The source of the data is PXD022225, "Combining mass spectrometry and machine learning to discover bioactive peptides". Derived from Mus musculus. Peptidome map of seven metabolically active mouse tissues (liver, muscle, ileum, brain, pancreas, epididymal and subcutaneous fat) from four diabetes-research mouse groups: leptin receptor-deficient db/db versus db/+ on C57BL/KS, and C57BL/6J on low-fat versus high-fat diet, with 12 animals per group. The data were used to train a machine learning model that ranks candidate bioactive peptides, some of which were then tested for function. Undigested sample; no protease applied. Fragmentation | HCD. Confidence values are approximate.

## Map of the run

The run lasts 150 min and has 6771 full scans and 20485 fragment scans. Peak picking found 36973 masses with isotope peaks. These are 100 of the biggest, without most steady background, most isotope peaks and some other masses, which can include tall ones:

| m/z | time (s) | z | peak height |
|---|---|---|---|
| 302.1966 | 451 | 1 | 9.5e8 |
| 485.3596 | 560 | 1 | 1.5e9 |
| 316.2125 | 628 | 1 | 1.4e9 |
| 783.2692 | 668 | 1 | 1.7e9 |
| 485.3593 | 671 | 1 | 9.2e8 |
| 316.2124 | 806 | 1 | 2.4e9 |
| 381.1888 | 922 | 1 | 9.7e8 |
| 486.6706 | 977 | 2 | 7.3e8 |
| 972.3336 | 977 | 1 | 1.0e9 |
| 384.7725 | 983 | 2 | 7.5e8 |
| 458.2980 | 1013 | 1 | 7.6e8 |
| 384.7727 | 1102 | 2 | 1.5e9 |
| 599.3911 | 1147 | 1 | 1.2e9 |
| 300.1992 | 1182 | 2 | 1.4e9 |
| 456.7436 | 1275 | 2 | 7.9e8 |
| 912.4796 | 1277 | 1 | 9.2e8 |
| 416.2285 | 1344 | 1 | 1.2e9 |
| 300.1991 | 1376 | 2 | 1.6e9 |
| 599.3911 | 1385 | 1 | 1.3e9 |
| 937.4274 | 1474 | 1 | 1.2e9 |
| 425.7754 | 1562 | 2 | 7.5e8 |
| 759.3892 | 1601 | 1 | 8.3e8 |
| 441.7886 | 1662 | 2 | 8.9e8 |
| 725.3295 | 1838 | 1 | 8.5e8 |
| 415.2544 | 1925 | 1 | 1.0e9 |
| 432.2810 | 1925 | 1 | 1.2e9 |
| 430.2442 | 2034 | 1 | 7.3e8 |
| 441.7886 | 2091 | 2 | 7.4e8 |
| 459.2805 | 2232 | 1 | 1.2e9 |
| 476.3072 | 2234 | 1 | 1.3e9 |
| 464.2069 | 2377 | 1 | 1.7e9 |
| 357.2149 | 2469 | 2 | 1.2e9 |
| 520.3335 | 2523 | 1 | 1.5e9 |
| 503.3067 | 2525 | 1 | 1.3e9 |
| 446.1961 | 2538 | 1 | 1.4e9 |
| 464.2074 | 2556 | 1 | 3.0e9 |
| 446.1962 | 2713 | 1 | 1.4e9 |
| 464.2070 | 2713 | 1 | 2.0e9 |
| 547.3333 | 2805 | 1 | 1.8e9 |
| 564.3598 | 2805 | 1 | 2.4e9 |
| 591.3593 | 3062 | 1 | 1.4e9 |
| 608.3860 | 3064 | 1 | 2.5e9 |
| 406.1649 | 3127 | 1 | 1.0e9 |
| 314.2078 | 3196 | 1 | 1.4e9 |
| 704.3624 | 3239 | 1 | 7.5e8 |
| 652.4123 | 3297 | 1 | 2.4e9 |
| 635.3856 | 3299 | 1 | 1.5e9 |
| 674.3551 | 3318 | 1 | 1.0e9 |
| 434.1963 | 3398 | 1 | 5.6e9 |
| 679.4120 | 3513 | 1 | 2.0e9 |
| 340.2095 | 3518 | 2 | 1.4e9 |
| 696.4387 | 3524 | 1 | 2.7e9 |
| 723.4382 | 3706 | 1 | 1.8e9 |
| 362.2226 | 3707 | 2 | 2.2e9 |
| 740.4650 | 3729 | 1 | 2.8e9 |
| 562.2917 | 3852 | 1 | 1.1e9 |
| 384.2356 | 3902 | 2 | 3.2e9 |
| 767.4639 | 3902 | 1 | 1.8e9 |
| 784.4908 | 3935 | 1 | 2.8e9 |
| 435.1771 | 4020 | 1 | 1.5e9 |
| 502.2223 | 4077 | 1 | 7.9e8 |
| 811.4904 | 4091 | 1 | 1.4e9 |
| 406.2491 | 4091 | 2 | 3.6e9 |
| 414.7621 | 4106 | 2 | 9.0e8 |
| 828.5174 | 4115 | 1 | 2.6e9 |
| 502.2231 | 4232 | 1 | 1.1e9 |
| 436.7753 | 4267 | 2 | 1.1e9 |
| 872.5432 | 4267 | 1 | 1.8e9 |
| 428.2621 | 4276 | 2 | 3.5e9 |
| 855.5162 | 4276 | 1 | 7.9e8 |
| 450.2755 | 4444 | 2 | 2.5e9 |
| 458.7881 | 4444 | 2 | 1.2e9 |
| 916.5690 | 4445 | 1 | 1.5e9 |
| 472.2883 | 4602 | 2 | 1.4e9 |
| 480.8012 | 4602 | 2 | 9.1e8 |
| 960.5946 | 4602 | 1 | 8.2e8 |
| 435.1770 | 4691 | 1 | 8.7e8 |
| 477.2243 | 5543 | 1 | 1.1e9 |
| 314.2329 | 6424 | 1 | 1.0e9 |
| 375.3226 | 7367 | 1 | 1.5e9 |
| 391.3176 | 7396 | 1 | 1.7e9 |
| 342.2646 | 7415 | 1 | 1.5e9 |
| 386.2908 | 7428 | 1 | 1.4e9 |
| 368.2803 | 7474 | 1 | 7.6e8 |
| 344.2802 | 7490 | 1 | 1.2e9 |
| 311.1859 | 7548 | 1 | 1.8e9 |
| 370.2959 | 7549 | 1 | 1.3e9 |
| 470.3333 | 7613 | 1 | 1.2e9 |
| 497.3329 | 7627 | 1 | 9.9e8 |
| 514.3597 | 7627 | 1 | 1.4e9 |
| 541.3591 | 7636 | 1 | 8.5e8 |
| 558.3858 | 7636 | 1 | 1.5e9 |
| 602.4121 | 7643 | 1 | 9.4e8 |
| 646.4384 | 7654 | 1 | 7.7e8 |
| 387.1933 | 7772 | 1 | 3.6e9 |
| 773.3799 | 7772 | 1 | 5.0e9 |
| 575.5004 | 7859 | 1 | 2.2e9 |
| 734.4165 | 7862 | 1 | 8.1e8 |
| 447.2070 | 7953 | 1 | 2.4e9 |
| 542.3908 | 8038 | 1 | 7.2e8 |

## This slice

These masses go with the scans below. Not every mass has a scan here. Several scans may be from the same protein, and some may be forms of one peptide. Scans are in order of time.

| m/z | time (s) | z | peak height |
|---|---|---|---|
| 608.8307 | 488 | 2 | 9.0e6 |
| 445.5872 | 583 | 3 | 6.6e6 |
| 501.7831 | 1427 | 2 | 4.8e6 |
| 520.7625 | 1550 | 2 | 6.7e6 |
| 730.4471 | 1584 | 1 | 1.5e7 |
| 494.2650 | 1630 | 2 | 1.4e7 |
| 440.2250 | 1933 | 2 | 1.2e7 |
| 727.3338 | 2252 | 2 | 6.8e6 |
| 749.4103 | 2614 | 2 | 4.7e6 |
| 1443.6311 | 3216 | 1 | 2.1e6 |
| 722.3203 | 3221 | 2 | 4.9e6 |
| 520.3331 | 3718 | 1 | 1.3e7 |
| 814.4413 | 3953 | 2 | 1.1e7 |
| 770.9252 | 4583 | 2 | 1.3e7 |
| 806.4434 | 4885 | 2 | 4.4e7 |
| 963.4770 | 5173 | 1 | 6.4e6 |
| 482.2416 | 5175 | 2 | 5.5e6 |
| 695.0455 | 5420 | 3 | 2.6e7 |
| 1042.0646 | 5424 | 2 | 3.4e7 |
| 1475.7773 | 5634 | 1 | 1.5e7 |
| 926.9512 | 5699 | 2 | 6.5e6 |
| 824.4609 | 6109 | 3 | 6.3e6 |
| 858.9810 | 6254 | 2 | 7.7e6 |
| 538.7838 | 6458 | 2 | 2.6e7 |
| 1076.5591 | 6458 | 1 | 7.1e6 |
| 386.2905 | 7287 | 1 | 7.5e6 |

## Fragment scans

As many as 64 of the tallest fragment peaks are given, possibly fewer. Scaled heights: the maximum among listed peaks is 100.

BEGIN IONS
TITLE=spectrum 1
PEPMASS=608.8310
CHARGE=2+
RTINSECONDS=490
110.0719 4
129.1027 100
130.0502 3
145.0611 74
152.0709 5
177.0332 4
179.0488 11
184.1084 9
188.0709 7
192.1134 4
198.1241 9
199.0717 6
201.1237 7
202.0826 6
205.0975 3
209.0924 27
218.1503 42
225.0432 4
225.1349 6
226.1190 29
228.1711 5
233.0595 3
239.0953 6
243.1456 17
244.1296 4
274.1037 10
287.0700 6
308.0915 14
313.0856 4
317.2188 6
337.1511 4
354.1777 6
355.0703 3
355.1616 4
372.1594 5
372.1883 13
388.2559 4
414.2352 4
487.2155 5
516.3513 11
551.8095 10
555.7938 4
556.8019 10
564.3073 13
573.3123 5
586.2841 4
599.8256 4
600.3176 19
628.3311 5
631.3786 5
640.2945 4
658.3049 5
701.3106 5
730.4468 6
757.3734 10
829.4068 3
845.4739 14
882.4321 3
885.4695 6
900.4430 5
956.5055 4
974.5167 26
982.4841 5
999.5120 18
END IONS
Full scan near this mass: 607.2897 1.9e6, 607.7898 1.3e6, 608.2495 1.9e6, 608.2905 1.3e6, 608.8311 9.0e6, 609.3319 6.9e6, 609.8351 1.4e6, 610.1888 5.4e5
Best match: NKEDVDKAVKA
Probability correct: 0.90
Annotated peaks:
- y2-NH3, 201.12
- y2, 218.15
- b2-H2O, 225.13
- b2-NH3, 226.12
- internal VK, 228.17
- b2, 243.15
- internal DK, 244.13
- y3, 317.22
- b3-H2O, 354.18
- b3-NH3, 355.16
- b3, 372.19
- y4, 388.26
- y8-H2O^2, 414.24
- b4, 487.22
- y5, 516.35
- y10^2, 551.81
- b10-NH3^2, 555.79
- b10^2, 564.31
- b5, 586.28
- prec-H2O^2, 599.83
- prec-NH3^2, 600.32
- y6, 631.38
- b6, 701.31
- y7, 730.45
- b7, 829.41
- y8, 845.47
- b8-H2O, 882.43
- b8, 900.44
- y9-H2O, 956.51
- y9, 974.52
- b9-NH3, 982.48
- b9, 999.51

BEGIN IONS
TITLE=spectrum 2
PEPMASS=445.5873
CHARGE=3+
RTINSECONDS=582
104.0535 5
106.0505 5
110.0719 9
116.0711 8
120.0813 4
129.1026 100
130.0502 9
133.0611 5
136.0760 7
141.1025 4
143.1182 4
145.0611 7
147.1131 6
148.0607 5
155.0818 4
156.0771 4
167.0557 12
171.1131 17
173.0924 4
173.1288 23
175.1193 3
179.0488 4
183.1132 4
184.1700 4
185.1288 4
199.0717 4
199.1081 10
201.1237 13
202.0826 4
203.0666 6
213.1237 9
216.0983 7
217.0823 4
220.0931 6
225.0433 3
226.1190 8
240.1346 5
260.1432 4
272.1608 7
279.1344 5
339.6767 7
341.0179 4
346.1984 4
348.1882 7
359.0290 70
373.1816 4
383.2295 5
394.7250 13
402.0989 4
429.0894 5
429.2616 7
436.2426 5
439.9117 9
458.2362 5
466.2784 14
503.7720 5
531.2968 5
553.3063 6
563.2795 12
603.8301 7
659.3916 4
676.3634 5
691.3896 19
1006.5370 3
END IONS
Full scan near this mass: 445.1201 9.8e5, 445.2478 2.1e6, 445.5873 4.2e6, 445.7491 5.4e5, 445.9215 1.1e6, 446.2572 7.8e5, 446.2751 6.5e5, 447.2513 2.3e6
Best match: KTVAMKISQKNS
Probability correct: 0.99
From: Aldehyde dehydrogenase 1A1 (Aldh1a1, P24549)
Annotated peaks:
- imm M, 104.05
- y1, 106.05
- y2-H2O, 202.08
- y2-NH3, 203.07
- b2-NH3, 213.12
- y2, 220.09
- y3, 348.19
- b4-NH3, 383.23
- prec-NH3^3, 439.91
- y4-H2O, 458.24
- y9^2, 503.77
- b5, 531.30
- y10^2, 553.31
- y5, 563.28
- y11^2, 603.83
- b6, 659.39
- y6, 676.36
- y9, 1006.54

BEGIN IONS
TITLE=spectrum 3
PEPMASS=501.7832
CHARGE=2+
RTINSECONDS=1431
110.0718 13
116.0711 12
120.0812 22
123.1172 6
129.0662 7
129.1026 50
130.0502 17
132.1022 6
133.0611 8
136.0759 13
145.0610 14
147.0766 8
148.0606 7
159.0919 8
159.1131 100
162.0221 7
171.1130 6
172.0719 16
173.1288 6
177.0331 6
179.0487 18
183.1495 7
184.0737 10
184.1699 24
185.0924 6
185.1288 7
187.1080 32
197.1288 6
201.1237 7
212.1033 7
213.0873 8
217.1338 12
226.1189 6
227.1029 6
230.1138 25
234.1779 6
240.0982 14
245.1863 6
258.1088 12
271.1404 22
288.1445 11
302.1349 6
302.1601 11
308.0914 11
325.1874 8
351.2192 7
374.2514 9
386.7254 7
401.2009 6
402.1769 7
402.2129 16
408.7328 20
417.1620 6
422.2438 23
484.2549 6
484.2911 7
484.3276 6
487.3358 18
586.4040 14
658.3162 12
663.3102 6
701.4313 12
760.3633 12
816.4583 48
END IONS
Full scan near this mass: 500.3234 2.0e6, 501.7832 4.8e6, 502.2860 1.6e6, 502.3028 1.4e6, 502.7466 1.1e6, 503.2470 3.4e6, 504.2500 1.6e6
Best match: SVDDVIKRA
Probability correct: 0.99
From: Aldehyde dehydrogenase 1A1 (Aldh1a1, P24549)
Annotated peaks:
- a2, 159.11
- b2, 187.11
- b3, 302.13
- y6^2, 351.22
- y3, 374.25
- y7^2, 408.73
- b4, 417.16
- y4, 487.34
- y5, 586.40
- y6, 701.43
- y7, 816.46

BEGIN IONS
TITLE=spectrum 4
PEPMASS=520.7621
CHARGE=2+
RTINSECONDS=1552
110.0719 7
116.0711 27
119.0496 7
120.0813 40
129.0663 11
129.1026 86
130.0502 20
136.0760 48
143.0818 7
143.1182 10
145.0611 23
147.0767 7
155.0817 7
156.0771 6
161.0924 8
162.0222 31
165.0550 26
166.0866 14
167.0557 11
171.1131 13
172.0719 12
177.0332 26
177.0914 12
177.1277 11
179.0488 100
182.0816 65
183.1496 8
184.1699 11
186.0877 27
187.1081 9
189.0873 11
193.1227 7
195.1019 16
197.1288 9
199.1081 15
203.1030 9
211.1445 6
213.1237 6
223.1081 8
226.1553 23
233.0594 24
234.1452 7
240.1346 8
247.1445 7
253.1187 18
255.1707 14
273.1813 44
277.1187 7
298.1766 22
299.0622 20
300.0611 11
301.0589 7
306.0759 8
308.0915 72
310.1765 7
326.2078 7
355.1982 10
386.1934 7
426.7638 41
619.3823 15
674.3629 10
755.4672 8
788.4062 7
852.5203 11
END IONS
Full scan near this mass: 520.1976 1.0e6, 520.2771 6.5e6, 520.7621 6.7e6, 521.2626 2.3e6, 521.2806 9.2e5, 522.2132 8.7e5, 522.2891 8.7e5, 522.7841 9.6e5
Best match: NGGKVFANAY
Probability correct: 0.90
From: Aldehyde dehydrogenase 1A1 (Aldh1a1, P24549)
Annotated peaks:
- imm F, 120.08
- imm Y, 136.08
- b2, 172.07
- y1, 182.08
- y2, 253.12
- b8-NH3^2, 386.19
- b7, 674.36
- b8, 788.41

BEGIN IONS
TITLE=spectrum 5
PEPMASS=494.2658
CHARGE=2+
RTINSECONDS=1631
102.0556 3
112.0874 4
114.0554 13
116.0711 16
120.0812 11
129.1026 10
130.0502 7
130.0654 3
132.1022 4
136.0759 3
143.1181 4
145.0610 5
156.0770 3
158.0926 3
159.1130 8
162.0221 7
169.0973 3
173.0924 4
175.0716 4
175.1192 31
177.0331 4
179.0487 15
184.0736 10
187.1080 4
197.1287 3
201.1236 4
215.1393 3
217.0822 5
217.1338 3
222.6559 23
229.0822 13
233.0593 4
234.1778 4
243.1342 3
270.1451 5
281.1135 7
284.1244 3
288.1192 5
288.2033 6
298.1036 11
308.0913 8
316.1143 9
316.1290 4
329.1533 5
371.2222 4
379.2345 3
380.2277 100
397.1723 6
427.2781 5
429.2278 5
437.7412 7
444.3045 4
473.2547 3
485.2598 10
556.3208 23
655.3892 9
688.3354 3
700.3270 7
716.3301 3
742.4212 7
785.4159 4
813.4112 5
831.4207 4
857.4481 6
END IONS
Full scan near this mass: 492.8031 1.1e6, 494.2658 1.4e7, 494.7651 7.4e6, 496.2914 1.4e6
Best match: [+42.0106]-ADSVERLR
Probability correct: 0.99
From: Ubiquitin-like modifier-activating enzyme 5 (Uba5, Q8VE47)
Annotated peaks:
- imm E, 102.06
- imm R-NH3, 112.09
- b1, 114.06
- y1-NH3, 158.09
- internal SV-CO, 159.11
- internal SV-H2O, 169.10
- y1, 175.12
- internal SV, 187.11
- b2, 229.08
- a3, 288.12
- y2, 288.20
- b3-H2O, 298.10
- b3, 316.11
- y6-H2O^2, 371.22
- y6^2, 380.23
- b4-H2O, 397.17
- y3-NH3, 427.28
- y7-NH3^2, 429.23
- y7^2, 437.74
- y3, 444.30
- prec-H2O^2, 485.26
- y4-NH3, 556.32
- y5-NH3, 655.39
- b6, 700.33
- y6-NH3, 742.42
- a7, 785.42
- b7, 813.41
- y7-NH3, 857.45

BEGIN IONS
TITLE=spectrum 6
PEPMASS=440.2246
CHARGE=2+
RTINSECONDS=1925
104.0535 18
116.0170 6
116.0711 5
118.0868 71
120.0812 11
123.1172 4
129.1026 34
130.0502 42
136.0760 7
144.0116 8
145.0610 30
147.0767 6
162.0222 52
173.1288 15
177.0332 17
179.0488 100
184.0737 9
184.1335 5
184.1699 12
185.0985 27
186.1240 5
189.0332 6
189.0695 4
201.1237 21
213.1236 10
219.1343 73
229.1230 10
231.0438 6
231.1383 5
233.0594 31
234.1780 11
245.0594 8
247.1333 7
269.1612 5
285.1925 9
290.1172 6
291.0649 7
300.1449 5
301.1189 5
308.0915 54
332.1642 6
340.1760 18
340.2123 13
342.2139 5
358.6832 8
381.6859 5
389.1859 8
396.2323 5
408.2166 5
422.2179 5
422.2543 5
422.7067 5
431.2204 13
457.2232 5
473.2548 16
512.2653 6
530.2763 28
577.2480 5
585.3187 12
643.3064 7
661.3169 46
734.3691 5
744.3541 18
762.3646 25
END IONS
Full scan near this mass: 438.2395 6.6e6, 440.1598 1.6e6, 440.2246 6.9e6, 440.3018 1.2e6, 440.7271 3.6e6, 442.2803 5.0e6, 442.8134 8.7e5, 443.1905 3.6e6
Best match: KGVGMGMTV
Probability correct: 0.99
From: Heme-binding protein 1 (Hebp1, Q9R257)
Annotated peaks:
- imm M, 104.05
- y1, 118.09
- b2, 186.12
- y2-H2O, 201.12
- y2, 219.13
- b3, 285.19
- internal GMT, 290.12
- y3-H2O, 332.16
- b4, 342.21
- b8^2, 381.69
- y4-H2O, 389.19
- prec-H2O^2, 431.22
- b5, 473.25
- b6-H2O, 512.27
- b6, 530.28
- y6-H2O, 577.25
- b7-H2O, 643.31
- b7, 661.32
- a8, 734.37
- b8-H2O, 744.35
- b8, 762.36

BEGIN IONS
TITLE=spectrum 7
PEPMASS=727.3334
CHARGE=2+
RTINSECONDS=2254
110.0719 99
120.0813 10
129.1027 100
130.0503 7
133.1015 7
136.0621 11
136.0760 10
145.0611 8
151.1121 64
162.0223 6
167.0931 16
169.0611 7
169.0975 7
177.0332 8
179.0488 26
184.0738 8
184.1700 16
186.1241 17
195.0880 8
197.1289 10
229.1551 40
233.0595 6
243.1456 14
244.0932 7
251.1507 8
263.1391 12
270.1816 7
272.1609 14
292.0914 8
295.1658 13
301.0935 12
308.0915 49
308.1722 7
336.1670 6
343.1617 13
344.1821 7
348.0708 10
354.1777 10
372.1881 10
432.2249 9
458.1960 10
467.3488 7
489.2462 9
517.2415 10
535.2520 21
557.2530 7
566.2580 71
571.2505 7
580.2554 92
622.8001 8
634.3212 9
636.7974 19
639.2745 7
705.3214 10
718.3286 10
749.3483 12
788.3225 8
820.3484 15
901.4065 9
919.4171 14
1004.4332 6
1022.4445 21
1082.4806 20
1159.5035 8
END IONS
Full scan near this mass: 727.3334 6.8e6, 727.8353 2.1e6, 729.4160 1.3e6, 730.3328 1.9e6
Best match: [+42.0106]-SGGKYVDSEGHLY
Probability correct: 0.99
From: Caveolin-1 (Cav1, P49817)
Annotated peaks:
- imm H, 110.07
- b1, 130.05
- imm Y, 136.08
- internal GH-CO, 167.09
- b2-H2O, 169.06
- internal GK, 186.12
- internal GH, 195.09
- internal GGK, 243.15
- b3, 244.09
- internal HL, 251.15
- internal YV, 263.14
- y2, 295.17
- internal GHL, 308.17
- b4-H2O, 354.18
- b4, 372.19
- y3, 432.22
- y4, 489.25
- b5-H2O, 517.24
- b5, 535.25
- b11-H2O^2, 571.25
- b11^2, 580.26
- b6, 634.32
- b12^2, 636.80
- y6, 705.32
- prec-H2O^2, 718.33
- b7, 749.35
- y7, 820.35
- y8-H2O, 901.41
- y8, 919.42
- b10-H2O, 1004.43
- b10, 1022.44
- y9, 1082.48
- b11, 1159.50

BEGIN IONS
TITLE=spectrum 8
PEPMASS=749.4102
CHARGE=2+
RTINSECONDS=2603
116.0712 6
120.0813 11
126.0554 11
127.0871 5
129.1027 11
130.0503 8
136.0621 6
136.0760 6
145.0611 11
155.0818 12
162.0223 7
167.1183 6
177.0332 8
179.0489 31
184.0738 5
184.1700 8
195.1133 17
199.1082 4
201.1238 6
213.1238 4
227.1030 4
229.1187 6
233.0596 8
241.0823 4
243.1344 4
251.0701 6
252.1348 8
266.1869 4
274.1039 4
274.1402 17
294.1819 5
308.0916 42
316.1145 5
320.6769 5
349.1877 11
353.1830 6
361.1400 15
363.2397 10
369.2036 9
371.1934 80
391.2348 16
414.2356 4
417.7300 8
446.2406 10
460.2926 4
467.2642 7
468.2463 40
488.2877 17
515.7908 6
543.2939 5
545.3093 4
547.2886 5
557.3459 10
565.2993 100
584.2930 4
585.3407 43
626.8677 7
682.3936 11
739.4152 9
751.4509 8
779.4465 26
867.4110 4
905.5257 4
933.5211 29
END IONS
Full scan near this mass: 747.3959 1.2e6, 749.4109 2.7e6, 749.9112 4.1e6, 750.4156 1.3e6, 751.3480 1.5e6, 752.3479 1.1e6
Best match: GPPPPPPPPVPPPPTG
Probability correct: 0.99
From: Ena/VASP-like protein (Evl, P70429)
Annotated peaks:
- a2, 127.09
- b2, 155.08
- internal PP-CO, 167.12
- internal PP, 195.11
- internal PT, 199.11
- b3, 252.13
- y3, 274.14
- internal PPV, 294.18
- b4, 349.19
- y4-H2O, 353.18
- y4, 371.19
- internal PPPV, 391.23
- b5, 446.24
- y5, 468.25
- internal PPPPV, 488.29
- b6, 543.29
- y6-H2O, 547.29
- y6, 565.30
- internal PPPPPV, 585.34
- a10, 905.53
- b10, 933.52

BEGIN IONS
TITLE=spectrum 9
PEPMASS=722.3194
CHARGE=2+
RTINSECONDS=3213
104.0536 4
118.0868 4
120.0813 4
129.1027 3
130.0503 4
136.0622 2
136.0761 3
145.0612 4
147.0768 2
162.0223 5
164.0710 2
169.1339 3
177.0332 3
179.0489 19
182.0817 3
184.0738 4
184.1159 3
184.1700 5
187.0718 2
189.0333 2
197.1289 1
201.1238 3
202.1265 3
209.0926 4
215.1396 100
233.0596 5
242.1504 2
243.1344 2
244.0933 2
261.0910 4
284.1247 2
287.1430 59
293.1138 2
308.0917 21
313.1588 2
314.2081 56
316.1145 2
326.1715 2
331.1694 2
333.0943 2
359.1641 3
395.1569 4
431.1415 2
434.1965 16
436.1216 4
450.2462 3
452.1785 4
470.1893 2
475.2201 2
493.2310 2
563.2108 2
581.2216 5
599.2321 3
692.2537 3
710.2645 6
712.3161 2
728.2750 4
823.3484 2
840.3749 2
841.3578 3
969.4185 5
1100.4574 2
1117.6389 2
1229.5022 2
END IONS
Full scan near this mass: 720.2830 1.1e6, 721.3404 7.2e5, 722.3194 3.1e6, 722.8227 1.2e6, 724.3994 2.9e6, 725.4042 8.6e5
Best match: EPADGEELQMEPV
Probability correct: 0.99
From: Prenylated Rab acceptor protein 1 (Rabac1, Q9Z0S9)
Annotated peaks:
- imm M, 104.05
- y1, 118.09
- y2-H2O, 197.13
- b2-H2O, 209.09
- y2, 215.14
- internal ADG, 244.09
- internal PAD, 284.12
- internal GEE, 316.11
- y3-H2O, 326.17
- b4-H2O, 395.16
- internal DGEE, 431.14
- b5-H2O, 452.18
- b5, 470.19
- y4, 475.22
- b6-H2O, 581.22
- b6, 599.23
- b7-H2O, 710.26
- b7, 728.28
- b8-H2O, 823.35
- b8, 841.36
- b9, 969.42
- b10, 1100.46
- b11, 1229.50

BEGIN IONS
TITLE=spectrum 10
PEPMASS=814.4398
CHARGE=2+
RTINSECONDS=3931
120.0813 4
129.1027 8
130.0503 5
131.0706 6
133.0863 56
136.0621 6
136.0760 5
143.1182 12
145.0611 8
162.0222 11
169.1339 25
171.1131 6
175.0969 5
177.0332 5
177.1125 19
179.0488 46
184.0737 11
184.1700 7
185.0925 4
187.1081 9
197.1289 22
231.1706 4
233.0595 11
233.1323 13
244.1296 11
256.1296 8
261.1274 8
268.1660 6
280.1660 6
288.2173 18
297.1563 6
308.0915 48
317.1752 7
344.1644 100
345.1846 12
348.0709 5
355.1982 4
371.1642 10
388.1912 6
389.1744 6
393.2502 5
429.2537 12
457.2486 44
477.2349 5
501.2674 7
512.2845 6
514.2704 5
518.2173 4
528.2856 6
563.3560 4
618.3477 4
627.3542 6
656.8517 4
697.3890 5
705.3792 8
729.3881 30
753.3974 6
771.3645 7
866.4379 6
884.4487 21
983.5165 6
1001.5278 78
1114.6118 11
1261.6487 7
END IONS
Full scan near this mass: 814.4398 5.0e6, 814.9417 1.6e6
Best match: AVPVM[+15.9949]IPAQSKDGSIV
Probability correct: 0.99
From: Coxsackievirus and adenovirus receptor homolog (Cxadr, P97792)
Annotated peaks:
- a2, 143.12
- b2, 171.11
- y2, 231.17
- b3, 268.17
- internal PAQ, 297.16
- internal PVM[+15.9949], 344.16
- internal PVM[+15.9949]I, 457.25
- y10^2, 501.27
- internal PAQSK, 512.28
- b5, 514.27
- b6-CH4SO, 563.36
- y6, 618.35
- b6, 627.35
- y14-CH4SO^2, 697.39
- y7, 705.38
- y14^2, 729.39
- y10-H2O, 983.52
- y10, 1001.53
- y11, 1114.61
- y12, 1261.65

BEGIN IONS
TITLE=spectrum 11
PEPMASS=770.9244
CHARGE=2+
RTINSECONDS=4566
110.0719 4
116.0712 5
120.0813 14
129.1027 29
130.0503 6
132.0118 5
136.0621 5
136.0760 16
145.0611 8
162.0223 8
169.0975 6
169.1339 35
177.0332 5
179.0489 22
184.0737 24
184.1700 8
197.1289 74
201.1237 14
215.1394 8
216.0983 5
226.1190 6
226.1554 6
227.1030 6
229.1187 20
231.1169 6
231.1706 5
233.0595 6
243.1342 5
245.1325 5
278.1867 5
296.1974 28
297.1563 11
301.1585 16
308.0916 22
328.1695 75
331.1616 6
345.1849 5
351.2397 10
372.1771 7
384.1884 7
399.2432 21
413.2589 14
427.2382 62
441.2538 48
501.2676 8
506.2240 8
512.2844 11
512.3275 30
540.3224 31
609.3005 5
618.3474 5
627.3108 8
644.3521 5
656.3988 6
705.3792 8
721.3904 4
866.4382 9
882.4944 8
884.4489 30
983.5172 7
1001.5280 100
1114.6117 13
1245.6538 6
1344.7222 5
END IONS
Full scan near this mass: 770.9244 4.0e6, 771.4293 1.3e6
Relative to scan 10, the neutral mass is about 87.03 Da lighter. The peaks in common include that scan's y2, y6, y7, y10, y10^2 and y11. Shifted by that mass: scan 10's b5 to 427.24 (b4 here), b6 to 540.32 (b5 here).
Best match: VPVMIPAQSKDGSIV
Probability correct: 0.99
From: Coxsackievirus and adenovirus receptor homolog (Cxadr, P97792)
Annotated peaks:
- a2, 169.13
- b2, 197.13
- y2, 231.17
- b3-H2O, 278.19
- b3, 296.20
- internal PAQ, 297.16
- internal PVM, 328.17
- internal SKD, 331.16
- internal PAQS, 384.19
- a4, 399.24
- b4, 427.24
- internal PVMI, 441.25
- y10^2, 501.27
- internal PAQSK, 512.28
- a5, 512.33
- b5, 540.32
- y6, 618.35
- internal PAQSKD, 627.31
- y7, 705.38
- y14^2, 721.39
- y10-H2O, 983.52
- y10, 1001.53
- y11, 1114.61
- y12, 1245.65
- y13, 1344.72

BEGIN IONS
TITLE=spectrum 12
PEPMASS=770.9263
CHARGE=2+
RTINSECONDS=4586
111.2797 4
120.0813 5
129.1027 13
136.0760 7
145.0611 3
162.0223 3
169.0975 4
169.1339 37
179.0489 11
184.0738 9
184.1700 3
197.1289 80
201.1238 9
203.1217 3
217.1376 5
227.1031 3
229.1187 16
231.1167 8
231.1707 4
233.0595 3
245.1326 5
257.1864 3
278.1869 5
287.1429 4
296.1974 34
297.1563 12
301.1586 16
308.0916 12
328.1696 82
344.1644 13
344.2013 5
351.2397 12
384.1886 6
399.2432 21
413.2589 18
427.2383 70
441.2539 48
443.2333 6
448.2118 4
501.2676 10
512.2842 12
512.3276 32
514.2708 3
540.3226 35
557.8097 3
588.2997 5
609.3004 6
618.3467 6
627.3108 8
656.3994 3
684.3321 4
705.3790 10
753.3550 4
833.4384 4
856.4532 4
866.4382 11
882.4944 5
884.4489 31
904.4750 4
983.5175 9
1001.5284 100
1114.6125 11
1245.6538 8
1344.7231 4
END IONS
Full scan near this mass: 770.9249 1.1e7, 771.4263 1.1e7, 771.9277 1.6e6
The same precursor as scan 11 and at about the same time. The peaks in common include that scan's y2, y6, y7, y10, y10^2, y11, y12 and y13.
Best match: VPVMIPAQSKDGSIV
Probability correct: 0.99
From: Coxsackievirus and adenovirus receptor homolog (Cxadr, P97792)
Annotated peaks:
- internal GS, 145.06
- internal PA, 169.10
- a2, 169.13
- b2, 197.13
- internal SI, 201.12
- internal VM-CO, 203.12
- internal MI-CO, 217.14
- internal VM, 231.12
- y2, 231.17
- internal MI, 245.13
- b3-H2O, 278.19
- b3, 296.20
- internal PAQ, 297.16
- internal PVM, 328.17
- internal VMI, 344.20
- internal PAQS, 384.19
- a4, 399.24
- b4, 427.24
- internal PVMI, 441.25
- y10^2, 501.27
- internal PAQSK, 512.28
- a5, 512.33
- b5, 540.32
- y11^2, 557.81
- y6, 618.35
- internal PAQSKD, 627.31
- y7, 705.38
- y8, 833.44
- y9, 904.48
- y10-H2O, 983.52
- y10, 1001.53
- y11, 1114.61
- y12, 1245.65
- y13, 1344.72

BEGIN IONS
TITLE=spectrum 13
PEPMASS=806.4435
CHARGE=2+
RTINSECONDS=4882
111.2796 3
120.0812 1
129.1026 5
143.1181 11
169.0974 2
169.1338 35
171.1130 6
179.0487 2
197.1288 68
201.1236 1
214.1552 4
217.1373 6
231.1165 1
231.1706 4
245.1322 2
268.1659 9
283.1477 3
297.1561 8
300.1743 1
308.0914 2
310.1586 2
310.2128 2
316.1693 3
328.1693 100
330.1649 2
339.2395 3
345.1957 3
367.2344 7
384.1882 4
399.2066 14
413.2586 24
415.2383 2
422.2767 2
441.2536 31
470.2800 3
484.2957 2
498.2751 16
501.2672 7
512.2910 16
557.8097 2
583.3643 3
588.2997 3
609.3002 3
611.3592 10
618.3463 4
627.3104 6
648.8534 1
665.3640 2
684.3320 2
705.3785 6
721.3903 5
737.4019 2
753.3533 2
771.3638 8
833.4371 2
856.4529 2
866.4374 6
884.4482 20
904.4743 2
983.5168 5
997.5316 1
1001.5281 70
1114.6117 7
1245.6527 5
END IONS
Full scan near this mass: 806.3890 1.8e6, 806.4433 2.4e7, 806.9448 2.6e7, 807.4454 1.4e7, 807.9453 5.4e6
Against scan 10, the neutral mass is about 15.99 Da lighter. Recurring here: that scan's b2, b3, y2, y6, y7, y10, y10^2 and y11. Shifted by that mass, divided by the ion's charge: scan 10's b5 to 498.28, b6 to 611.36, y12 to 1245.65, y14^2 to 721.39.
Best match: AVPVMIPAQSKDGSIV
Probability correct: 0.99
From: Coxsackievirus and adenovirus receptor homolog (Cxadr, P97792)
Annotated peaks:
- a2, 143.12
- b2, 171.11
- y2, 231.17
- b3, 268.17
- internal PAQ, 297.16
- internal PVM, 328.17
- a4, 339.24
- b4, 367.23
- internal PAQS, 384.19
- internal PVMI, 441.25
- a5, 470.28
- b5, 498.28
- y10^2, 501.27
- y11^2, 557.81
- a6, 583.36
- b6, 611.36
- y6, 618.35
- internal PAQSKD, 627.31
- y7, 705.38
- y14^2, 721.39
- y8, 833.44
- y9, 904.47
- y10-H2O, 983.52
- y10, 1001.53
- y11, 1114.61
- y12, 1245.65

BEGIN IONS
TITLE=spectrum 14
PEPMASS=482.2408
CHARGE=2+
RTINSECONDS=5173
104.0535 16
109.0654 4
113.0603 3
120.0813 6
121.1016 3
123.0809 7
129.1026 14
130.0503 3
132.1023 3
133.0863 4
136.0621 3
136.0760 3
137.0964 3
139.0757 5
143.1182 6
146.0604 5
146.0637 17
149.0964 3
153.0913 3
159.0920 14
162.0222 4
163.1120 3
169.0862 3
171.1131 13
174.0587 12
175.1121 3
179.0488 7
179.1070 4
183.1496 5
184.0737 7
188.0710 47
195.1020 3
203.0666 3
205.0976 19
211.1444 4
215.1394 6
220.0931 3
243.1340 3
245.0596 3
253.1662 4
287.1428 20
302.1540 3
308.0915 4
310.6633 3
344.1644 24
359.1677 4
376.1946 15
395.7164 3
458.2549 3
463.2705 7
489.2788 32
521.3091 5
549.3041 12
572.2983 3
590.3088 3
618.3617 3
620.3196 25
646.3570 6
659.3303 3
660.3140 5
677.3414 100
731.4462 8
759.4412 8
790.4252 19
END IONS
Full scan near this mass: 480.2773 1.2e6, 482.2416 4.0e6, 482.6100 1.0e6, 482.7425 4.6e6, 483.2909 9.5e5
Best match: [+42.0106]-MLGMIRNS
Probability correct: 0.99
From: Heme-binding protein 1 (Hebp1, Q9R257)
Annotated peaks:
- imm M, 104.05
- internal LG-CO, 143.12
- a1, 146.06
- internal LG, 171.11
- b1, 174.06
- y2-NH3, 203.07
- y2, 220.09
- b2, 287.14
- y5-NH3^2, 302.15
- y5^2, 310.66
- b3, 344.16
- y3-NH3, 359.17
- y3, 376.19
- y7^2, 395.72
- internal GMIR, 458.25
- y4, 489.28
- y5, 620.32
- y6-H2O, 659.33
- y6-NH3, 660.31
- y6, 677.34
- y7, 790.43

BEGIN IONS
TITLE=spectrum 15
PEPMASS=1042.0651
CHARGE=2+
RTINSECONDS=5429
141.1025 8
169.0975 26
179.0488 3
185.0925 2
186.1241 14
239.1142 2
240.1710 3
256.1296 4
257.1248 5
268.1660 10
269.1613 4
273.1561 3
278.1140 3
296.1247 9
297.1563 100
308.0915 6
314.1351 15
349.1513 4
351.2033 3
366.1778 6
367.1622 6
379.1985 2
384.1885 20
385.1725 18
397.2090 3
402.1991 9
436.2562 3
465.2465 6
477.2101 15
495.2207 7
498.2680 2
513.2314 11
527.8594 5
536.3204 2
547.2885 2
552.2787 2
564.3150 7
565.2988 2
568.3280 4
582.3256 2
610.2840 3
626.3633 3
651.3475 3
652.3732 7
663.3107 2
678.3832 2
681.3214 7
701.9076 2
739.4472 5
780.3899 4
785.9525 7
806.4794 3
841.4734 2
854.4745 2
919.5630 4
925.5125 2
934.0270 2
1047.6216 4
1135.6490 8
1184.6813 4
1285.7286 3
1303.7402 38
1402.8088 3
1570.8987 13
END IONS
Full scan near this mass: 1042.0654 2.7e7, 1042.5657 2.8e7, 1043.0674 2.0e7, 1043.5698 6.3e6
Best match: [+42.0106]-SSPAQPAVPAPLADLKIQHT
Probability correct: 0.99
From: Aldehyde dehydrogenase 1A1 (Aldh1a1, P24549)
Annotated peaks:
- y2-H2O, 239.11
- internal SPA, 256.13
- y2, 257.12
- internal PAV, 268.17
- b3-H2O, 296.12
- internal PAQ, 297.16
- b3, 314.14
- b4-H2O, 367.16
- internal SPAQ, 384.19
- b4, 385.17
- internal PLAD, 397.21
- internal PAVPA, 436.26
- internal PAQPA, 465.25
- b5-H2O, 495.22
- y4, 498.27
- b5, 513.23
- internal PAQPAV, 564.32
- internal PAPLAD, 565.30
- y10^2, 568.33
- b6, 610.28
- y5, 626.36
- y12^2, 652.37
- b7-H2O, 663.31
- b7, 681.32
- y13^2, 701.91
- y6, 739.45
- b8, 780.39
- y15^2, 785.95
- y7, 854.47
- y8, 925.51
- y18^2, 934.03
- y10, 1135.65
- y12-H2O, 1285.73
- y12, 1303.74
- y13, 1402.81
- y15, 1570.90

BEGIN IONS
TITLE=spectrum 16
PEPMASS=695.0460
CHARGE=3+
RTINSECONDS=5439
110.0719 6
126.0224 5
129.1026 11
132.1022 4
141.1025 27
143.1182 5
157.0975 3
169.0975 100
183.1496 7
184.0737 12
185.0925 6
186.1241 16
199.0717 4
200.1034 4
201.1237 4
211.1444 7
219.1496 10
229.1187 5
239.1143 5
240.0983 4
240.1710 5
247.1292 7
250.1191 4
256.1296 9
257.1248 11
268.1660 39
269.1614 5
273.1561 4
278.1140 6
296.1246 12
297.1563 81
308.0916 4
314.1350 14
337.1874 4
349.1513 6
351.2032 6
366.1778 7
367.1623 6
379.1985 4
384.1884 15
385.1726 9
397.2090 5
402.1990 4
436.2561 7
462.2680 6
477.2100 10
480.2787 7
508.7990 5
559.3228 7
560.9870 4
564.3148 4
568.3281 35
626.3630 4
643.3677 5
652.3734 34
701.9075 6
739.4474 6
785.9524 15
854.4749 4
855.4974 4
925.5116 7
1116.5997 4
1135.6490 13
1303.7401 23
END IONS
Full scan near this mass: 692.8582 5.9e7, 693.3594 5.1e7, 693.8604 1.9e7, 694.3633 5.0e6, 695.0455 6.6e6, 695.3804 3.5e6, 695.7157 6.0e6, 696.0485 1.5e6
Same neutral mass as scan 15, at another charge and at about the same time. The peaks in common include that scan's y7, y8, y10, y10^2, y12, y12^2, y13^2 and y15^2.
Best match: [+42.0106]-SSPAQPAVPAPLADLKIQHT
Probability correct: 0.99
From: Aldehyde dehydrogenase 1A1 (Aldh1a1, P24549)
Annotated peaks:
- imm H, 110.07
- b2-H2O, 199.07
- y2-H2O, 239.11
- internal SPA, 256.13
- y2, 257.12
- internal PAV, 268.17
- b3-H2O, 296.12
- internal PAQ, 297.16
- b3, 314.14
- b4-H2O, 367.16
- internal SPAQ, 384.19
- b4, 385.17
- internal PLAD, 397.21
- internal PAVPA, 436.26
- y10-H2O^2, 559.32
- internal PAQPAV, 564.31
- y10^2, 568.33
- y5, 626.36
- y12-H2O^2, 643.37
- y12^2, 652.37
- y13^2, 701.91
- y6, 739.45
- y15^2, 785.95
- y7, 854.47
- y8, 925.51
- y10, 1135.65
- y12, 1303.74

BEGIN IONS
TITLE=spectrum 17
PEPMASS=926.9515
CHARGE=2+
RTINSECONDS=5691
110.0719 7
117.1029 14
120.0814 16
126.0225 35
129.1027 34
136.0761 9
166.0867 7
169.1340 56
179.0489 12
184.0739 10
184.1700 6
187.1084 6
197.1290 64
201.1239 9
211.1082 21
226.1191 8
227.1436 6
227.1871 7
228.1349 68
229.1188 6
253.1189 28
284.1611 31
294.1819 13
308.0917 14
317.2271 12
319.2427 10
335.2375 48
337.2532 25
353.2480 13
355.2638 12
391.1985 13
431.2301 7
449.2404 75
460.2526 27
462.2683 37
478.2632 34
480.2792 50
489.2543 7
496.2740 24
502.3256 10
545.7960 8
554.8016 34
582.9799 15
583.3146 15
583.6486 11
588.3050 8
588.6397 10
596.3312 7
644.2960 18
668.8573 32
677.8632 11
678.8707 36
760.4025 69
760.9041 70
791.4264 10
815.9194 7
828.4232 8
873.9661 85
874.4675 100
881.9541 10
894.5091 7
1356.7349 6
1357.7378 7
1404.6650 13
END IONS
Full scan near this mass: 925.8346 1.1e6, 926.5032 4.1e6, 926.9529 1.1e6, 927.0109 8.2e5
Best match: VGGTNDKGVGMGMTVPVSF
Probability correct: 0.60
From: Heme-binding protein 1 (Hebp1, Q9R257), if the peptide is right
Annotated peaks:
- imm F, 120.08
- a2, 129.10
- y1, 166.09
- y2, 253.12
- y4-H2O, 431.23
- y4, 449.24
- b14-H2O^2, 644.30
- b9, 828.42
- b15, 1404.67

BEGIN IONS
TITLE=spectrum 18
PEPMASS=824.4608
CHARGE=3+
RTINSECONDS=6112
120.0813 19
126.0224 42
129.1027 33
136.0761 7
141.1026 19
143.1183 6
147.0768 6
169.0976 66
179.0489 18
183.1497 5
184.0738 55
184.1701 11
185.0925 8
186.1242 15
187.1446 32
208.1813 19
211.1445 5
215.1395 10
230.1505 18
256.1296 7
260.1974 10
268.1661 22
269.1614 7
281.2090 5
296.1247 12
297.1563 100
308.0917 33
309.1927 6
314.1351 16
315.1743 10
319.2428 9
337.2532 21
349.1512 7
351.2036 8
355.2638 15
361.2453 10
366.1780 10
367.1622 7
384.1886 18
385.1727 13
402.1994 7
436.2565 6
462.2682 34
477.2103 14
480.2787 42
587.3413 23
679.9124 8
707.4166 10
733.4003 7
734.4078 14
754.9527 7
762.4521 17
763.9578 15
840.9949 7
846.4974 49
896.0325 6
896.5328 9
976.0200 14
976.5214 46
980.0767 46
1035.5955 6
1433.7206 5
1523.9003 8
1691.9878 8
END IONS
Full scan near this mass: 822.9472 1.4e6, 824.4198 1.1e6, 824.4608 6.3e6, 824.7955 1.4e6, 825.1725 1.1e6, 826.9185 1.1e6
Relative to scan 16, the neutral mass is about 388.24 Da heavier. Shared peaks include that scan's b3 and b4. Shifted by that mass, divided by the ion's charge: that scan's y10 to 1523.90 (y13 here), y10^2 to 762.45 (y13^2 here), y12 to 1691.99 (y15 here), y12^2 to 846.50 (y15^2 here), y13^2 to 896.03 (y16^2 here).
Best match: [+42.0106]-SSPAQPAVPAPLADLKIQHTKIF
Probability correct: 0.90
From: Aldehyde dehydrogenase 1A1 (Aldh1a1, P24549)
Annotated peaks:
- imm F, 120.08
- b3-H2O, 296.12
- b3, 314.14
- b4-H2O, 367.16
- b4, 385.17
- y13^2, 762.45
- y15^2, 846.50
- y16^2, 896.03
- y16^2+i, 896.53
- y18^2, 980.08
- y19-NH3^2, 1035.60
- y13, 1523.90
- y15, 1691.99

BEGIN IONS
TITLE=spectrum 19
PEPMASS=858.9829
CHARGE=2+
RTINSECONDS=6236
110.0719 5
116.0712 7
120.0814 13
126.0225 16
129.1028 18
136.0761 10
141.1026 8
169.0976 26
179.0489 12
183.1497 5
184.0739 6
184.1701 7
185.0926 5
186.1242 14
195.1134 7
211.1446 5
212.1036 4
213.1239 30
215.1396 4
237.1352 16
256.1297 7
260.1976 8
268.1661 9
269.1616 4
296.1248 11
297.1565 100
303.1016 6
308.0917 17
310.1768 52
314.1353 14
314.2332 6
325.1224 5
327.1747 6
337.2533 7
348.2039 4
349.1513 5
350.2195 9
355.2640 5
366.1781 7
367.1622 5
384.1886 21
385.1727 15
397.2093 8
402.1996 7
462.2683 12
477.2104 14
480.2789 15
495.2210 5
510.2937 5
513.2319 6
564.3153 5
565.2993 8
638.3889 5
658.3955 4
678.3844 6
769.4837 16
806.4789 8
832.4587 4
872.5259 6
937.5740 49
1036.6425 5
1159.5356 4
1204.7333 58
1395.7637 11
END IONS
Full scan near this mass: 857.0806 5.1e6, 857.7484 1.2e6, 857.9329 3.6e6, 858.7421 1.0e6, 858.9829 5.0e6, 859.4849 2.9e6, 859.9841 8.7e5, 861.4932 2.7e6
Relative to scan 15, this peptide measures about 366.16 Da lighter. Recurring here: scan 15's b3, b4 and b5. Moved by the same mass: that scan's y5 to 260.20 (y2 here), y10 to 769.48 (y7 here), y12 to 937.57 (y9 here), y13 to 1036.64 (y10 here), y15 to 1204.73 (y12 here).
Best match: [+42.0106]-SSPAQPAVPAPLADLKI
Probability correct: 0.90
From: Aldehyde dehydrogenase 1A1 (Aldh1a1, P24549)
Annotated peaks:
- internal SPA, 256.13
- y2, 260.20
- internal PAV, 268.17
- b3-H2O, 296.12
- internal PAQ, 297.16
- b3, 314.14
- b4-H2O, 367.16
- internal SPAQ, 384.19
- b4, 385.17
- internal PLAD, 397.21
- b5-H2O, 495.22
- internal PLADL, 510.29
- b5, 513.23
- internal PAQPAV, 564.32
- internal PAPLAD, 565.30
- internal PLADLK, 638.39
- y7, 769.48
- y9, 937.57
- y10, 1036.64
- y12, 1204.73

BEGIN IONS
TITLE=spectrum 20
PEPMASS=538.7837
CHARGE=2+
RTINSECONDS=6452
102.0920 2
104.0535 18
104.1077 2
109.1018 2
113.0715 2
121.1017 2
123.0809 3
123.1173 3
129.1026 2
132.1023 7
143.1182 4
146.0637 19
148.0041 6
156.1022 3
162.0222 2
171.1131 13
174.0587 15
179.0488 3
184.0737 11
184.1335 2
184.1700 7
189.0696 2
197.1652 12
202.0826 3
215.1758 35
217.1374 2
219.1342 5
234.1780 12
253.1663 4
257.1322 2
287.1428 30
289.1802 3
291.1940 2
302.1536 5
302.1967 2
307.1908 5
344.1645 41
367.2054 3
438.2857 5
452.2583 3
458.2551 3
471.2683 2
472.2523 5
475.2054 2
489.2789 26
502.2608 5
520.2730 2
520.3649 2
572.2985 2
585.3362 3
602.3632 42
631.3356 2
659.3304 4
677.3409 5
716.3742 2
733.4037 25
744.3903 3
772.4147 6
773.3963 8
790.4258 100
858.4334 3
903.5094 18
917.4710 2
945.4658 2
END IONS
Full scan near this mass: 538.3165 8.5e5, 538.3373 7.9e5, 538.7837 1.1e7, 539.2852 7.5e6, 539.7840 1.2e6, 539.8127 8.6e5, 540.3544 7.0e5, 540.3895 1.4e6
Against scan 14, the neutral mass is about 113.09 Da heavier. Recurring here: scan 14's b1, b2 and b3. Moved by the same mass, divided by the ion's charge: that scan's y3 to 489.28 (y4 here), y4 to 602.36 (y5 here), y5 to 733.40 (y6 here), y5^2 to 367.21 (y6^2 here), y6 to 790.43 (y7 here).
Best match: [+42.0106]-MLGMIRNSL
Probability correct: 0.99
From: Heme-binding protein 1 (Hebp1, Q9R257)
Annotated peaks:
- imm M, 104.05
- y1, 132.10
- internal LG-CO, 143.12
- a1, 146.06
- internal LG, 171.11
- b1, 174.06
- internal NS-H2O, 184.07
- internal GM, 189.07
- internal NS, 202.08
- y2, 219.13
- b2, 287.14
- internal LGM, 302.15
- b3, 344.16
- y6^2, 367.21
- y8^2, 452.26
- internal GMIR, 458.26
- y4-H2O, 471.27
- y4-NH3, 472.25
- b4, 475.21
- y4, 489.28
- y5-NH3, 585.34
- y5, 602.36
- y6-NH3, 716.37
- y6, 733.40
- b6, 744.39
- y7-H2O, 772.41
- y7-NH3, 773.40
- y7, 790.43
- b7, 858.43
- y8, 903.51
- a8, 917.47
- b8, 945.47

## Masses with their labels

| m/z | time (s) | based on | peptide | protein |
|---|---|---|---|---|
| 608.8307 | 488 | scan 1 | NKEDVDKAVKA | - |
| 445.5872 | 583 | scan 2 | KTVAMKISQKNS | Aldh1a1 |
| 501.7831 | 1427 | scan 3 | SVDDVIKRA | Aldh1a1 |
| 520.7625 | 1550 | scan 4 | NGGKVFANAY | Aldh1a1 |
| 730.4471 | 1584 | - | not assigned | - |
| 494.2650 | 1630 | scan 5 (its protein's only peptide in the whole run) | [+42.0106]-ADSVERLR | Uba5 (rests on one peptide) |
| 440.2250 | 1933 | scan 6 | KGVGMGMTV | Hebp1 |
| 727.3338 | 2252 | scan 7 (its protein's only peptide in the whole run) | [+42.0106]-SGGKYVDSEGHLY | Cav1 (rests on one peptide) |
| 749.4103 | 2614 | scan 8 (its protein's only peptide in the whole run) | GPPPPPPPPVPPPPTG | Evl (rests on one peptide) |
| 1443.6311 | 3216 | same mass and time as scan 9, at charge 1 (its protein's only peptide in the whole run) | EPADGEELQMEPV | Rabac1 (rests on one peptide) |
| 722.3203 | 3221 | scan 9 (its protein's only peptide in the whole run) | EPADGEELQMEPV | Rabac1 (rests on one peptide) |
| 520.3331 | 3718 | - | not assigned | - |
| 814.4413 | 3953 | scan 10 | AVPVM[+15.9949]IPAQSKDGSIV | Cxadr |
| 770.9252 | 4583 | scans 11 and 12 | VPVMIPAQSKDGSIV | Cxadr |
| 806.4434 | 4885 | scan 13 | AVPVMIPAQSKDGSIV | Cxadr |
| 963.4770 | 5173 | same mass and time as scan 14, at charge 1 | [+42.0106]-MLGMIRNS | Hebp1 |
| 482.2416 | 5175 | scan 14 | [+42.0106]-MLGMIRNS | Hebp1 |
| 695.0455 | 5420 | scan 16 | [+42.0106]-SSPAQPAVPAPLADLKIQHT | Aldh1a1 |
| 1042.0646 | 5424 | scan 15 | [+42.0106]-SSPAQPAVPAPLADLKIQHT | Aldh1a1 |
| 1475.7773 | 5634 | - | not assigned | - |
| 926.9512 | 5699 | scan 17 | VGGTNDKGVGMGMTVPVSF (uncertain) | Hebp1, if the peptide is right |
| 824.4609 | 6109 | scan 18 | [+42.0106]-SSPAQPAVPAPLADLKIQHTKIF | Aldh1a1 |
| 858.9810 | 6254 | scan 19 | [+42.0106]-SSPAQPAVPAPLADLKI | Aldh1a1 |
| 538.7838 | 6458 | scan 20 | [+42.0106]-MLGMIRNSL | Hebp1 |
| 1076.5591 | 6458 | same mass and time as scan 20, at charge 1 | [+42.0106]-MLGMIRNSL | Hebp1 |
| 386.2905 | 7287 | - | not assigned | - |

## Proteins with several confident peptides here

- Scans 2, 3, 4, 15, 16, 18 and 19: 6 peptides of Aldehyde dehydrogenase 1A1 (Aldh1a1, P24549). These scans cover residues 2-24, 110-119, 413-421 and 490-501 of its 501 residues.
- Scans 6, 14 and 20: 3 peptides of Heme-binding protein 1 (Hebp1, Q9R257). These scans cover residues 1-9 and 72-80 of its 190 residues. Scan 17 may belong here too.
- Scans 10, 11, 12 and 13: 2 peptides of Coxsackievirus and adenovirus receptor homolog (Cxadr, P97792). These scans cover residues 350-365 of its 365 residues.